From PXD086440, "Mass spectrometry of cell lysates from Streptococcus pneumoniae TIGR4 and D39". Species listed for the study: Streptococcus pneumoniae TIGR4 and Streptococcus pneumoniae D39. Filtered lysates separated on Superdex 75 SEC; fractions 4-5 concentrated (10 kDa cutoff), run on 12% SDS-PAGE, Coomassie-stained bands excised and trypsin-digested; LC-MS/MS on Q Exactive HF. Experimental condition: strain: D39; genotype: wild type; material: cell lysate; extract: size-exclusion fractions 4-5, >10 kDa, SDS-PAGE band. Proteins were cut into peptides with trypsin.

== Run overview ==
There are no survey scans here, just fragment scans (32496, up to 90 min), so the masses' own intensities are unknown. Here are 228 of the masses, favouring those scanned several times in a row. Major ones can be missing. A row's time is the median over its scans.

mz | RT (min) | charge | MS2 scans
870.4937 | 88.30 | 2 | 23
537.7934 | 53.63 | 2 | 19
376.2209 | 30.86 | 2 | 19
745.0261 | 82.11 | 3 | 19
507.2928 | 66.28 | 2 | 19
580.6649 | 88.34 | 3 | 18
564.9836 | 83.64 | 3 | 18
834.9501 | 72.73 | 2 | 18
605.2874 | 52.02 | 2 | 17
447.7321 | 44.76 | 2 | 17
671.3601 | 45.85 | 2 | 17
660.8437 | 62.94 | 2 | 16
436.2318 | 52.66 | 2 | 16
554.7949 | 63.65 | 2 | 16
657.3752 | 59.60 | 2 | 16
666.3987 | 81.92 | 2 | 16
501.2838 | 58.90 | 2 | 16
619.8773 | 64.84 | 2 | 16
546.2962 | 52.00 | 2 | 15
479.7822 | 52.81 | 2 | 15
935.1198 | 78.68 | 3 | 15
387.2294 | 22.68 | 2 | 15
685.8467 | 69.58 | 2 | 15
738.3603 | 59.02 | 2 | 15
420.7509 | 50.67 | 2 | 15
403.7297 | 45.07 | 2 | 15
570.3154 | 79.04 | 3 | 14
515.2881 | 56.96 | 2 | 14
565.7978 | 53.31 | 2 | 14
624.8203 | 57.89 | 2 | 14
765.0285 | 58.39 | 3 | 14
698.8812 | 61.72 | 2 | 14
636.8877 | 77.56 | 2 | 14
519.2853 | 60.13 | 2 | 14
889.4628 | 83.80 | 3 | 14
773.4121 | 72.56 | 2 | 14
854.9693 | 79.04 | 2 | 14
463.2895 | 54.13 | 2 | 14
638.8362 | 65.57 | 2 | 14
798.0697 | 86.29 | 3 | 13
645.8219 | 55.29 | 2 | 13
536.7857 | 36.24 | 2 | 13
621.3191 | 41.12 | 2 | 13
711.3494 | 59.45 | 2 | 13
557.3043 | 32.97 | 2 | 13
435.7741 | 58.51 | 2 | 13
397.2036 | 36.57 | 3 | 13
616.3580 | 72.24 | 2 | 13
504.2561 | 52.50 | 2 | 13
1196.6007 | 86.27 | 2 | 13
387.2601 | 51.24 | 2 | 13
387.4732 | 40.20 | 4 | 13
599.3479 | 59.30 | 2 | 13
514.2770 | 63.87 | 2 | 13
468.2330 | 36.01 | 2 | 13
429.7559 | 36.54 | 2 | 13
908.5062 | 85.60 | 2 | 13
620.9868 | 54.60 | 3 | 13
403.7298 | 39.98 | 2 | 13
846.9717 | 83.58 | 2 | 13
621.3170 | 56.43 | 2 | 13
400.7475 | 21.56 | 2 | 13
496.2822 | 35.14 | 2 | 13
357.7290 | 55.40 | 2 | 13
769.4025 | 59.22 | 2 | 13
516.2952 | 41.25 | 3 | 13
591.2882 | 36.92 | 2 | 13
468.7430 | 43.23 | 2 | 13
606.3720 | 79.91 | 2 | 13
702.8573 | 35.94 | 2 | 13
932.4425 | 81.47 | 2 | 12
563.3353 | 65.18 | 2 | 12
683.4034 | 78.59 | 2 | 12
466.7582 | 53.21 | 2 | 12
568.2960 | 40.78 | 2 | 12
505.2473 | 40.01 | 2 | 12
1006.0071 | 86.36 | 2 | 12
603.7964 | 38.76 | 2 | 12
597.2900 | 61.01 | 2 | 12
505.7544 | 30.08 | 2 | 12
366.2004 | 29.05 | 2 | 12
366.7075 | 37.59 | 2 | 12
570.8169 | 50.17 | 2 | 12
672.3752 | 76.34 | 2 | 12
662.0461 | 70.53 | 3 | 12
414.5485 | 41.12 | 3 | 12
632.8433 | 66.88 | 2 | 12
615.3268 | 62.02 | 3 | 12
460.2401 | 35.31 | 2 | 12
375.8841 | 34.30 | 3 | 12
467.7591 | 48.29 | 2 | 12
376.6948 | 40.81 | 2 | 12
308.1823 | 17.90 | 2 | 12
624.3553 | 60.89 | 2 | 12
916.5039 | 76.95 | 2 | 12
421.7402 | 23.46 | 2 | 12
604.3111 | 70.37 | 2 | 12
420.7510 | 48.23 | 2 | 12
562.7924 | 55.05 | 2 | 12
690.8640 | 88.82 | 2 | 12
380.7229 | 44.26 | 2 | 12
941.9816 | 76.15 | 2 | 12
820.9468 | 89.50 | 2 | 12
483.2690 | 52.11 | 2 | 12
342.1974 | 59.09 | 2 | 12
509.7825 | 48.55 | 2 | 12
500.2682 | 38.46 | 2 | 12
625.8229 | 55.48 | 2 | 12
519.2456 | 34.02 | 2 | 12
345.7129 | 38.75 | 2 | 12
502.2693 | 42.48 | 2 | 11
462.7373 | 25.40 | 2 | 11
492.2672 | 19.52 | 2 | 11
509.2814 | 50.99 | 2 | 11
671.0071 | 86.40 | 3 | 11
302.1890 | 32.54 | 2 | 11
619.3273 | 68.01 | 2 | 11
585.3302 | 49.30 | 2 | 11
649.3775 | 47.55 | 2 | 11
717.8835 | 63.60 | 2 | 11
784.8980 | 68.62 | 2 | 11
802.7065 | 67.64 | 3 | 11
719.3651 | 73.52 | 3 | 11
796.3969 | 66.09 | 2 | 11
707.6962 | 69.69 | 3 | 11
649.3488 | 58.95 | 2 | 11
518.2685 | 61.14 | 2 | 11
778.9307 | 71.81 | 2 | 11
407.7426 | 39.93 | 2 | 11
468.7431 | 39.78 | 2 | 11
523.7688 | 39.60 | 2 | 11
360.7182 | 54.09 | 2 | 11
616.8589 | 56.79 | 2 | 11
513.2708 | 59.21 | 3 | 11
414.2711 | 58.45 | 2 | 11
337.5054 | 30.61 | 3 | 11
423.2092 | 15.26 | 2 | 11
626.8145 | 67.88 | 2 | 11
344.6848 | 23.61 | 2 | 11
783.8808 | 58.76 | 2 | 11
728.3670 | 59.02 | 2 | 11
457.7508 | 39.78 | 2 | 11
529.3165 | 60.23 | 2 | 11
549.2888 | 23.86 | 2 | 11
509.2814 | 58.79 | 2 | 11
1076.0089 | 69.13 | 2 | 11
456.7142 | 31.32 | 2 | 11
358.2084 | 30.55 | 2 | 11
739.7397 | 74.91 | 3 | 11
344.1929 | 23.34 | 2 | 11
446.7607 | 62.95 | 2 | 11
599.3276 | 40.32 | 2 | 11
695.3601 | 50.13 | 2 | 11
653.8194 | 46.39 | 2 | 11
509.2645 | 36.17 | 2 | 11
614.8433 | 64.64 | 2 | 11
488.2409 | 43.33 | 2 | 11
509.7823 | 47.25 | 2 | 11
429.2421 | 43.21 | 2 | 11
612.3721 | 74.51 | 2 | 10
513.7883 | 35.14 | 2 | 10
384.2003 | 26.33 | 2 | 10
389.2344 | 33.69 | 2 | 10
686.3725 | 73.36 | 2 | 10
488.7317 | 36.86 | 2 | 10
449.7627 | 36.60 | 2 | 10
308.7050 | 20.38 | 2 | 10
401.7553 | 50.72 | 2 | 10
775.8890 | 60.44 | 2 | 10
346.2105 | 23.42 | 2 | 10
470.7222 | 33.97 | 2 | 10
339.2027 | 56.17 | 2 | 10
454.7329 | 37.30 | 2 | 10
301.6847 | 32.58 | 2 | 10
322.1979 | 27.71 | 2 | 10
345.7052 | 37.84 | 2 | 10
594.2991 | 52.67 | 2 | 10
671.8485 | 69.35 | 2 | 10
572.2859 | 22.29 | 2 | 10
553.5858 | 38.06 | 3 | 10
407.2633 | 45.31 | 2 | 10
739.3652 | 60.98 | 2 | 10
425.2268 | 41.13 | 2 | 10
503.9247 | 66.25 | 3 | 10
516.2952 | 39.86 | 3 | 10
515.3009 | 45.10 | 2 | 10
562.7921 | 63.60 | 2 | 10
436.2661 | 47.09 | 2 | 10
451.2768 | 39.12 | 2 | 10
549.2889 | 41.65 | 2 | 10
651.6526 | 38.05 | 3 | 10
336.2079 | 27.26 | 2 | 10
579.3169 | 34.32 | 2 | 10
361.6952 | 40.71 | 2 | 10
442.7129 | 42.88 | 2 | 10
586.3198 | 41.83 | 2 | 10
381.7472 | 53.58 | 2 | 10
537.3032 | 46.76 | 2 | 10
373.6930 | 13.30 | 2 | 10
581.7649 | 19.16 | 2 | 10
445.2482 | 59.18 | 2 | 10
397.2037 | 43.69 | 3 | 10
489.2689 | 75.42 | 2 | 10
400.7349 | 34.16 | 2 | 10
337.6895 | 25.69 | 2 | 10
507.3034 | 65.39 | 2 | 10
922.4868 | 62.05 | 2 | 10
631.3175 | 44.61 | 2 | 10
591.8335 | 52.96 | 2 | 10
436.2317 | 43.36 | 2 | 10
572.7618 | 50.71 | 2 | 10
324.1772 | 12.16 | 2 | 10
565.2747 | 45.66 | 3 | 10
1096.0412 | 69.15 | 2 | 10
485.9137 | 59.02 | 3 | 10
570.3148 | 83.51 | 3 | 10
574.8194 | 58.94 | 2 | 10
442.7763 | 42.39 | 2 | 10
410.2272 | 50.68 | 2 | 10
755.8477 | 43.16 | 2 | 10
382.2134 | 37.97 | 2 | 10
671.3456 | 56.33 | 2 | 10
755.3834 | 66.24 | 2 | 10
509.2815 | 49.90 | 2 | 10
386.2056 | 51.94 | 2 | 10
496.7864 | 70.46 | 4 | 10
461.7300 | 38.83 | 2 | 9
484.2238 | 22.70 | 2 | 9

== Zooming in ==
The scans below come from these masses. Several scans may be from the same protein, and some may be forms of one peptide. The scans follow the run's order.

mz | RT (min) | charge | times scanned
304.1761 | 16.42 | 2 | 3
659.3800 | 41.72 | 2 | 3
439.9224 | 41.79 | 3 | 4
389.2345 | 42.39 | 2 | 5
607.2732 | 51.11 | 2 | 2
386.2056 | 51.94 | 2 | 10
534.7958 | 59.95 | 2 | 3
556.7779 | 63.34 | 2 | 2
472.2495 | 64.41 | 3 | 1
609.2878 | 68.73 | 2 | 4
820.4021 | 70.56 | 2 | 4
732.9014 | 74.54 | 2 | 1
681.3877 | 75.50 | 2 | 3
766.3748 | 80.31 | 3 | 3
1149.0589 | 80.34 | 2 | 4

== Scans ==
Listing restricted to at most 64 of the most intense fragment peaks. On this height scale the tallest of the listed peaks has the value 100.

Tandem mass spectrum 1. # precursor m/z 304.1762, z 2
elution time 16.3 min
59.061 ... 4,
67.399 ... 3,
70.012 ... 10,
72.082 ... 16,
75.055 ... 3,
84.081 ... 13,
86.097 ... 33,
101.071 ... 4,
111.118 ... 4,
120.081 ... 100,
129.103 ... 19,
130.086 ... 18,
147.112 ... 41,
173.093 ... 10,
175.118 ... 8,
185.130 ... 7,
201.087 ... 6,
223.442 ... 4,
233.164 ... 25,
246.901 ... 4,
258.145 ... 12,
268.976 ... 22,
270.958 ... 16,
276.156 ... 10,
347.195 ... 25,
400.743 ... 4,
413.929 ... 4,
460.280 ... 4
Call: no reliable match

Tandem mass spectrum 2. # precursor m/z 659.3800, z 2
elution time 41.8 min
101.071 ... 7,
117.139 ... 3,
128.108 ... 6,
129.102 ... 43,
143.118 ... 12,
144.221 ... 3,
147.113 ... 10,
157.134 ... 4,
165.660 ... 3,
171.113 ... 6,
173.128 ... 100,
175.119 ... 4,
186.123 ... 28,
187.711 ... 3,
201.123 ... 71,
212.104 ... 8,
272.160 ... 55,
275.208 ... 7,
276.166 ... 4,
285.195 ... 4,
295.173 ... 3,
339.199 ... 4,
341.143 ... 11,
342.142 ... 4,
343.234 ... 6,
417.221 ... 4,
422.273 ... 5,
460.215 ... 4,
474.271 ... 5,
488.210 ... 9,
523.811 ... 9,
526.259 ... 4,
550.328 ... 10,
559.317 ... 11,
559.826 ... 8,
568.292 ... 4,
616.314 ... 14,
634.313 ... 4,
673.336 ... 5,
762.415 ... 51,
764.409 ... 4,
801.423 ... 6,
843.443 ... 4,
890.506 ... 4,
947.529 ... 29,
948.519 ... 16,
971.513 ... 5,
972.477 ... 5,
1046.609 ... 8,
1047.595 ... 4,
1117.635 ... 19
Call: TVAVGKPDQFKK - 0.99
Ion assignments:
- immonium Q, 101.07
- y1-18, 129.10
- int(VA-28), 143.12
- y1, 147.11
- int(VA), 171.11
- a2, 173.13
- int(GK), 186.12
- b2, 201.12
- b3, 272.16
- y2, 275.21
- int(VGK), 285.20
- int(PDQ), 341.14
- y3, 422.27
- y8(2+), 474.27
- y9(2+), 523.81
- y4, 550.33
- y10(2+), 559.32
- y6, 762.42
- y7, 890.51
- y8, 947.53
- y9, 1046.61
- y10, 1117.64

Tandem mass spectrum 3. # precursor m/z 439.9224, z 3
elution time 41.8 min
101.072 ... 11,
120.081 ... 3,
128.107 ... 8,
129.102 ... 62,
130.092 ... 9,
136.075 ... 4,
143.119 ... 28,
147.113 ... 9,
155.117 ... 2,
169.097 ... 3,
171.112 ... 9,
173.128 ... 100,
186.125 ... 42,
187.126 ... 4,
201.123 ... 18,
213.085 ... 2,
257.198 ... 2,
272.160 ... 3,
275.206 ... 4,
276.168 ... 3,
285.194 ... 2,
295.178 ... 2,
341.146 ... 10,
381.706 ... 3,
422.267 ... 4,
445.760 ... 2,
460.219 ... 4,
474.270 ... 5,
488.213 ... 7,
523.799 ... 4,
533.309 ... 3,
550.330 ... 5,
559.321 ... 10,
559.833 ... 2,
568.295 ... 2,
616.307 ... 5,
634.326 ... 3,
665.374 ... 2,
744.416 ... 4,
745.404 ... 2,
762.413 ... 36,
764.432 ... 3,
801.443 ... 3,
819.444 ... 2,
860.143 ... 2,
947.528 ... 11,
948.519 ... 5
Same neutral mass as scan 2, at another charge and at about the same time. The peaks in common include that scan's y1, y2, y4, y6, y8, y8(2+), y9(2+) and y10(2+).
Call: TVAVGKPDQFKK - 0.99
Ion assignments:
- immonium Q, 101.07
- immonium F, 120.08
- y1-18, 129.10
- int(VA-28), 143.12
- y1, 147.11
- int(VA), 171.11
- a2, 173.13
- int(GK), 186.13
- int(GK) M+1, 187.13
- b2, 201.12
- int(PD), 213.09
- y2-18, 257.20
- b3, 272.16
- y2, 275.21
- int(FK), 276.17
- int(VGK), 285.19
- int(PDQ), 341.15
- y6(2+), 381.71
- y7(2+), 445.76
- y8(2+), 474.27
- int(PDQF), 488.21
- y9(2+), 523.80
- y4-17, 533.31
- y4, 550.33
- y10(2+), 559.32
- int(PDQFK), 616.31
- y5, 665.37
- y6-18, 744.42
- y6, 762.41
- y8, 947.53

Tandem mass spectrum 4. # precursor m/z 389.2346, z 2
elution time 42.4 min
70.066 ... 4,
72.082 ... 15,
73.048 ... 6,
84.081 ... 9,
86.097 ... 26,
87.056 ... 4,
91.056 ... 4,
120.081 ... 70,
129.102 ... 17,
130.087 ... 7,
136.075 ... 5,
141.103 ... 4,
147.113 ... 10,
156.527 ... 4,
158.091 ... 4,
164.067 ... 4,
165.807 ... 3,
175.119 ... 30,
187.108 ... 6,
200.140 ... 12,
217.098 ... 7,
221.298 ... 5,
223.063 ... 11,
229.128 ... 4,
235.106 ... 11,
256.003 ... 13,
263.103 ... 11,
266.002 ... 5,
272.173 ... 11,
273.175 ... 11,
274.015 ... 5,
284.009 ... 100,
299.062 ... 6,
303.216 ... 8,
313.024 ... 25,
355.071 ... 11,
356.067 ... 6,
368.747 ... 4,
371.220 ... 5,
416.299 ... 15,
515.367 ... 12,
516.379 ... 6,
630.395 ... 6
Call: unidentified

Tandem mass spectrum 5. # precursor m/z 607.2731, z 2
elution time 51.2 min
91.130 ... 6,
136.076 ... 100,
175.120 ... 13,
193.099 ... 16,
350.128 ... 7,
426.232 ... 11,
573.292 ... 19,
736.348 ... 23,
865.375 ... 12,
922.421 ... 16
Call: AGYGEYFNHR - 0.90
Ion assignments:
- immonium Y, 136.08
- y1, 175.12
- y4, 573.29
- y5, 736.35
- y7, 922.42

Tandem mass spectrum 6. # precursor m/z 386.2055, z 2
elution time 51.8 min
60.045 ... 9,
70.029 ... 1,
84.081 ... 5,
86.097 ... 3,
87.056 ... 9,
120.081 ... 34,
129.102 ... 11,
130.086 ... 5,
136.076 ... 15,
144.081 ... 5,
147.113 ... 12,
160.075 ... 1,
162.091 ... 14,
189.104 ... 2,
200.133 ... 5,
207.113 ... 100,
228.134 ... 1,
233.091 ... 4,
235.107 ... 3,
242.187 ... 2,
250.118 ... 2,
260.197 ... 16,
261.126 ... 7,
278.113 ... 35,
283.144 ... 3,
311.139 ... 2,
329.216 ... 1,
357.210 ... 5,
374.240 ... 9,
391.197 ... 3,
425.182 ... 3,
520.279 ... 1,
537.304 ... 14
Call: no reliable match

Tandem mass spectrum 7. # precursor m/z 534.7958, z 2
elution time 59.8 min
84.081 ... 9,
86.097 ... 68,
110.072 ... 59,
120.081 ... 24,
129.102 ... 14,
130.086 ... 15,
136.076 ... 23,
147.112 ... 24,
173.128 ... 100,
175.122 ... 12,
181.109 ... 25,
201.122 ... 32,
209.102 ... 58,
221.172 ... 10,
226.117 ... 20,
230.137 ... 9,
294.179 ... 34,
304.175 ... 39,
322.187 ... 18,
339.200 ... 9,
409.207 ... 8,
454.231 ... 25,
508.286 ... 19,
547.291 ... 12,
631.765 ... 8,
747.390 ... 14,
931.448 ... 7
Call: HALPQLDFK - 0.99
Ion assignments:
- immonium K-17, 84.08
- immonium L/I, 86.10
- immonium H, 110.07
- immonium F, 120.08
- y1-18, 129.10
- y1-17, 130.09
- y1, 147.11
- a2, 181.11
- b4-18(2+), 201.12
- b2, 209.10
- int(PQ), 226.12
- y2, 294.18
- b3-18, 304.18
- b3, 322.19
- int(LPQ), 339.20
- y3, 409.21
- b5, 547.29
- y6, 747.39

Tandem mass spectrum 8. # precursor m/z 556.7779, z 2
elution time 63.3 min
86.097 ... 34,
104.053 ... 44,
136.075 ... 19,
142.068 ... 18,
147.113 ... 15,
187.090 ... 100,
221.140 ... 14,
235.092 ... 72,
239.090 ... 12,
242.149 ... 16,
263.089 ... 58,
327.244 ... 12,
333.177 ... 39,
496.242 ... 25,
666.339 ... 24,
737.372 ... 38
Call: MMIAGLYADK - 0.99
Ion assignments:
- immonium L/I, 86.10
- immonium M, 104.05
- immonium Y, 136.08
- y1, 147.11
- a2, 235.09
- int(IAG), 242.15
- b2, 263.09
- y3, 333.18
- y4, 496.24
- y6, 666.34

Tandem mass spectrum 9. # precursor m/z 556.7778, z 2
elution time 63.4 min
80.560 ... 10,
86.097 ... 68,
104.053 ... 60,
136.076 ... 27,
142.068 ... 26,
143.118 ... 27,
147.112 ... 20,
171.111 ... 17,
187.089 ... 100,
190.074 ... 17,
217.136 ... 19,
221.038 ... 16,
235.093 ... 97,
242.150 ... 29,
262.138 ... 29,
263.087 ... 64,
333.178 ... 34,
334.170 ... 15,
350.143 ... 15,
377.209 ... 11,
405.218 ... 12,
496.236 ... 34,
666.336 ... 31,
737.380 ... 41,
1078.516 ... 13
Same precursor as scan 8 and at about the same time. Shared peaks include that scan's b2, y1, y3, y4 and y6.
Call: MMIAGLYADK - 0.99
Ion assignments:
- immonium L/I, 86.10
- immonium M, 104.05
- immonium Y, 136.08
- int(GL-28), 143.12
- y1, 147.11
- int(GL), 171.11
- a2, 235.09
- int(IAG), 242.15
- y2, 262.14
- b2, 263.09
- y3, 333.18
- y4, 496.24
- y6, 666.34
- y7, 737.38

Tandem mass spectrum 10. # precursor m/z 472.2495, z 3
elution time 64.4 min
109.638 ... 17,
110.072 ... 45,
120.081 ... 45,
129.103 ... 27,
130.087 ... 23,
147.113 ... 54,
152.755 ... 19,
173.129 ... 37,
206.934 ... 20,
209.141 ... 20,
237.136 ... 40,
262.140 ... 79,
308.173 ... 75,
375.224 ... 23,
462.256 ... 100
Call: AVHVGFDNISLDK - 0.90
Ion assignments:
- immonium H, 110.07
- immonium F, 120.08
- y1-18, 129.10
- y1-17, 130.09
- y1, 147.11
- int(VH-28), 209.14
- int(VH), 237.14
- y2, 262.14
- b3, 308.17
- y3, 375.22
- y4, 462.26

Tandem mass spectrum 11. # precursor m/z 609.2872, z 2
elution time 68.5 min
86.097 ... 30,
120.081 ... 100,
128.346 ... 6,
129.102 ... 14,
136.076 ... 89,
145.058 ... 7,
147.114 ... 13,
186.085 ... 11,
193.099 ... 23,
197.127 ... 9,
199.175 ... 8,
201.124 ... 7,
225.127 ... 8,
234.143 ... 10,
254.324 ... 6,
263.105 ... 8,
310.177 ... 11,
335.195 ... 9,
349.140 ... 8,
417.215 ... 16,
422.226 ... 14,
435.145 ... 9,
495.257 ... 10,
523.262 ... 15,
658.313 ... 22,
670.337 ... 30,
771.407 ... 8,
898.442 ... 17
Call: DGFDLFTSTSK - 0.99
Ion assignments:
- immonium L/I, 86.10
- immonium F, 120.08
- y1-18, 129.10
- a2, 145.06
- y1, 147.11
- y2, 234.14
- y3, 335.20
- y4, 422.23
- b4, 435.15
- y5, 523.26
- y6, 670.34
- y8, 898.44

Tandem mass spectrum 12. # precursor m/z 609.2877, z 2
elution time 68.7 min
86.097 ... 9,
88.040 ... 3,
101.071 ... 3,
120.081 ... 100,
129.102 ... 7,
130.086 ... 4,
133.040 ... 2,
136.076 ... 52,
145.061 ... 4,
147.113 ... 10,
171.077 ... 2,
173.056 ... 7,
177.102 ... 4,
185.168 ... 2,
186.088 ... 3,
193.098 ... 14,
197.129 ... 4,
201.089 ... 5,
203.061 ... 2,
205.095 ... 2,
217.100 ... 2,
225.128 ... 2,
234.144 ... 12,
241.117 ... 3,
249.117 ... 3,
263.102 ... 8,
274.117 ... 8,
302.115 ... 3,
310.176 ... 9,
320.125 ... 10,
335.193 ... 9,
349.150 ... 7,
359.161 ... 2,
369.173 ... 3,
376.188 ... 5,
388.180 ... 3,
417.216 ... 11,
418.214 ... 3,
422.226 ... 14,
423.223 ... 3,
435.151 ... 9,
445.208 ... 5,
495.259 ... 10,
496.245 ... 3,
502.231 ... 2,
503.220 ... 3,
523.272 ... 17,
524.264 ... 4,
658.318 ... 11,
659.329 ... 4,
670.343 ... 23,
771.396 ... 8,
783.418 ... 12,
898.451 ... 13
The same precursor as scan 11 and at about the same time. The peaks in common include scan 11's b4, y1, y2, y3, y4, y5, y6 and y8.
Call: DGFDLFTSTSK - 0.99
Ion assignments:
- immonium L/I, 86.10
- a1, 88.04
- immonium F, 120.08
- y1-18, 129.10
- y1-17, 130.09
- a2, 145.06
- y1, 147.11
- b2, 173.06
- int(GF-28), 177.10
- int(GF), 205.10
- y2, 234.14
- int(FD), 263.10
- b3-18, 302.12
- b3, 320.13
- y3, 335.19
- int(FDL), 376.19
- y4, 422.23
- b4, 435.15
- y5, 523.27
- y6, 670.34
- y7, 783.42
- y8, 898.45

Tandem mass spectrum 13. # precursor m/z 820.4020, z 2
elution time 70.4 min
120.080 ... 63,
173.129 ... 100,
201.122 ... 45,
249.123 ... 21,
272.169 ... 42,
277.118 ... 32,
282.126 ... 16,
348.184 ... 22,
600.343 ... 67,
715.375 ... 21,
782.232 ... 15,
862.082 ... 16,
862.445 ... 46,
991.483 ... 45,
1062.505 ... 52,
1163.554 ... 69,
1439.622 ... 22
Call: TVFETAEFDNLTPR - 0.99
Ion assignments:
- immonium F, 120.08
- a2, 173.13
- b2, 201.12
- int(FE-28), 249.12
- y2, 272.17
- int(FE), 277.12
- b3, 348.18
- y5, 600.34
- y6, 715.38
- y7, 862.45
- y8, 991.48
- y9, 1062.51
- y10, 1163.55

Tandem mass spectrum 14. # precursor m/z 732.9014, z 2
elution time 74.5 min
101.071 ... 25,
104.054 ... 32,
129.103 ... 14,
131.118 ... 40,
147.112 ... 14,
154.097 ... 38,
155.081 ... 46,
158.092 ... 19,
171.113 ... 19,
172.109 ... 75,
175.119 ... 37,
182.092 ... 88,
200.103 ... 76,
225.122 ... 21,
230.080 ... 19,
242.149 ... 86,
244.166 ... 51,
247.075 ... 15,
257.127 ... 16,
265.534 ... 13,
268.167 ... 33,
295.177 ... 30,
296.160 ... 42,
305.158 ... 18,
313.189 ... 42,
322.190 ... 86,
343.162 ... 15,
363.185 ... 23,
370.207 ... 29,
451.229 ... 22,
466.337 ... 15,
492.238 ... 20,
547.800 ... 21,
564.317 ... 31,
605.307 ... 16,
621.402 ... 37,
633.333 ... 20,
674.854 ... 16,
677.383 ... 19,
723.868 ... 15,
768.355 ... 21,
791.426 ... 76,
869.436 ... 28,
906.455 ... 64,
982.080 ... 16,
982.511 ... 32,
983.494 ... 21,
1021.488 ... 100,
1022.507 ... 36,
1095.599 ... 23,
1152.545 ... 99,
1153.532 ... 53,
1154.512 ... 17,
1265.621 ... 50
Call: LQQILTYLESEK - 0.99
Ion assignments:
- immonium Q, 101.07
- y1-18, 129.10
- y1, 147.11
- b2-17, 225.12
- b2, 242.15
- y3, 363.19
- b3, 370.21
- y4, 492.24
- y5, 605.31
- y7, 869.44
- y8, 982.51
- y9, 1095.60
Probably co-isolated: QAIMDDNLLEFR (2+, m/z 732.86): y1 175.12, b2 200.10, b3 313.19, y3 451.23, y8 1021.49, y10 1265.62

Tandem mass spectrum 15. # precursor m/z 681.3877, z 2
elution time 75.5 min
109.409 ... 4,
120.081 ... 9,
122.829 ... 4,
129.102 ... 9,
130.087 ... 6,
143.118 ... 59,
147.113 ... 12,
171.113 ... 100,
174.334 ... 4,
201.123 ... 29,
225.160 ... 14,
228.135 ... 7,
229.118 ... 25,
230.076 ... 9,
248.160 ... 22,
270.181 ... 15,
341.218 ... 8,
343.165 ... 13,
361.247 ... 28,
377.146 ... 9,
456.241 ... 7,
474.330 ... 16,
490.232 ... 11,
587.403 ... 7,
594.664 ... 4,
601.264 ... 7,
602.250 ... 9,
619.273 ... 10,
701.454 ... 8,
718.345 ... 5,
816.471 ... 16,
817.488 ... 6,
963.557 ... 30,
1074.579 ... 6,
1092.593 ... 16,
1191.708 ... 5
Call: VAVEFDNLILTK - 0.99
Ion assignments:
- immonium F, 120.08
- y1-18, 129.10
- y1-17, 130.09
- a2, 143.12
- y1, 147.11
- b2, 171.11
- int(VE-28), 201.12
- int(NL), 228.14
- int(VE), 229.12
- int(DN), 230.08
- y2, 248.16
- b3, 270.18
- int(NLI), 341.22
- y3, 361.25
- int(FDN), 377.15
- y4, 474.33
- int(FDNL), 490.23
- y5, 587.40
- y6, 701.45
- y7, 816.47
- y8, 963.56
- y9-18, 1074.58
- y9, 1092.59

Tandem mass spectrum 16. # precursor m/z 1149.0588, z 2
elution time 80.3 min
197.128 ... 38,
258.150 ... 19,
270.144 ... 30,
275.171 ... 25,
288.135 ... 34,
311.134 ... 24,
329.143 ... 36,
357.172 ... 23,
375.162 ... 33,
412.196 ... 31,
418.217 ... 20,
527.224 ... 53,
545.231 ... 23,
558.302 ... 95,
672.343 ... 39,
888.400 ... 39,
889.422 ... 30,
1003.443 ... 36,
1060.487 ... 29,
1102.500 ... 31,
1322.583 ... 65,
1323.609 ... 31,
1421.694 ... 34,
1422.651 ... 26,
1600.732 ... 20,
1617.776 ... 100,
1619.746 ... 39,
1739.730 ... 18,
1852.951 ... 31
Call: ASSTVSFPVVGYVDSENPWQK - 0.90
Ion assignments:
- int(PV), 197.13
- y2-17, 258.15
- y2, 275.17
- b4-18, 329.14
- int(PWQ), 412.20
- int(ENPW), 527.22
- y4, 558.30
- y5, 672.34
- y8, 1003.44
- y9, 1102.50
- y11, 1322.58
- y12, 1421.69
- y14, 1617.78

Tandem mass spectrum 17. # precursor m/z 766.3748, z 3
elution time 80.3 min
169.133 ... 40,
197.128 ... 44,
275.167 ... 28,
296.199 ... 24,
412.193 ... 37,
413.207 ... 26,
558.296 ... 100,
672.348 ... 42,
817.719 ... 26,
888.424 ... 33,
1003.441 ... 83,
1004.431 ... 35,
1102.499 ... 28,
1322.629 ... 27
Same neutral mass as scan 16, in a different charge state and at about the same time. The peaks in common include scan 16's y2, y4, y5, y8 and y9.
Call: ASSTVSFPVVGYVDSENPWQK - 0.90
Ion assignments:
- int(PV-28), 169.13
- int(PV), 197.13
- y2, 275.17
- int(PWQ), 412.19
- y4, 558.30
- y5, 672.35
- y7, 888.42
- y8, 1003.44
- y9, 1102.50

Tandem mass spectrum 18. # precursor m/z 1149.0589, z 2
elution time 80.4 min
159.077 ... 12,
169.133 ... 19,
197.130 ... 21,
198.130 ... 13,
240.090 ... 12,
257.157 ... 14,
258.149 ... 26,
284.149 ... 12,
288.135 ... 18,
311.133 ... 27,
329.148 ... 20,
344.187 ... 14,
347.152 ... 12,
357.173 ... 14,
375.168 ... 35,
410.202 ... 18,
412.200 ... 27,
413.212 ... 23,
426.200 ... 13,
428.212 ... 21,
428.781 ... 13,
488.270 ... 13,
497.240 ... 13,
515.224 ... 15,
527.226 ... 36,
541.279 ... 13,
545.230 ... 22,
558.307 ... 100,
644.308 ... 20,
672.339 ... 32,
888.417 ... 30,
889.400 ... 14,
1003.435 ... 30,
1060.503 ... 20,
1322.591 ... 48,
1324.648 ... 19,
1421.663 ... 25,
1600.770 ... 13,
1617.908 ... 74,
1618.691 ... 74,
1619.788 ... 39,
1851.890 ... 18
The same precursor as scan 16 and at about the same time. Shared peaks include scan 16's y4, y5, y8 and y11.
Call: ASSTVSFPVVGYVDSENPWQK - 0.90
Ion assignments:
- b2, 159.08
- y2-17, 258.15
- b4-18, 329.15
- b4, 347.15
- b5-18, 428.21
- int(ENPW), 527.23
- y4-17, 541.28
- y4, 558.31
- y5, 672.34
- y7, 888.42
- y8, 1003.44
- y11, 1322.59
- y12, 1421.66
- y14-17, 1600.77
- y16, 1851.89

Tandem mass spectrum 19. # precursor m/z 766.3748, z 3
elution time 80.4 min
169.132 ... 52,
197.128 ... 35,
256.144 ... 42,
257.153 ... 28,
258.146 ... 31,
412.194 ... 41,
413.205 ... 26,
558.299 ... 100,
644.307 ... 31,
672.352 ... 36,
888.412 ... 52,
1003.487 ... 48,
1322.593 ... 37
Same precursor as scan 17 and at about the same time. Recurring here: scan 17's y4, y5 and y7.
Call: ASSTVSFPVVGYVDSENPWQK - 0.60
Ion assignments:
- int(PV-28), 169.13
- int(PV), 197.13
- y2-17, 258.15
- y4, 558.30
- y5, 672.35
- y7, 888.41
- y11, 1322.59

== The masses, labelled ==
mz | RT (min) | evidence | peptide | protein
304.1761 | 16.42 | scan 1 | unknown | -
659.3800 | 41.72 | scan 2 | TVAVGKPDQFKK | pepQ
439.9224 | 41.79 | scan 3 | TVAVGKPDQFKK | pepQ
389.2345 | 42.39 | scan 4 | unknown | -
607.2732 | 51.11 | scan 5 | AGYGEYFNHR | pepQ
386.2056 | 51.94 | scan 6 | unknown | -
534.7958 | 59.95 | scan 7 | HALPQLDFK | pepQ
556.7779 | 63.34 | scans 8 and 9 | MMIAGLYADK | pepQ
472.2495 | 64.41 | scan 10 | AVHVGFDNISLDK | pepQ
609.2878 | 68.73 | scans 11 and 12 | DGFDLFTSTSK | pepQ
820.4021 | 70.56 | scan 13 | TVFETAEFDNLTPR | pepQ
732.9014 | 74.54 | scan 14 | LQQILTYLESEK | pepQ
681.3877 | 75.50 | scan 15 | VAVEFDNLILTK | pepQ
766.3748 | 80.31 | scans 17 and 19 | ASSTVSFPVVGYVDSENPWQK | pepQ
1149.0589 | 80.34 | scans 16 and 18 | ASSTVSFPVVGYVDSENPWQK | pepQ

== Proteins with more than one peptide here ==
- Scans 2, 3, 5, 7, 8, 9, 10, 11, 12, 13, 14, 15, 16, 17 and 18: 10 peptides of Proline dipeptidase PepQ (pepQ, A0A0H2ZNZ1). These scans cover residues 4-15, 64-84, 87-95, 97-108, 114-127, 143-165, 233-244, 281-290 and 344-354 of its 360 residues. Scan 19 may belong here too.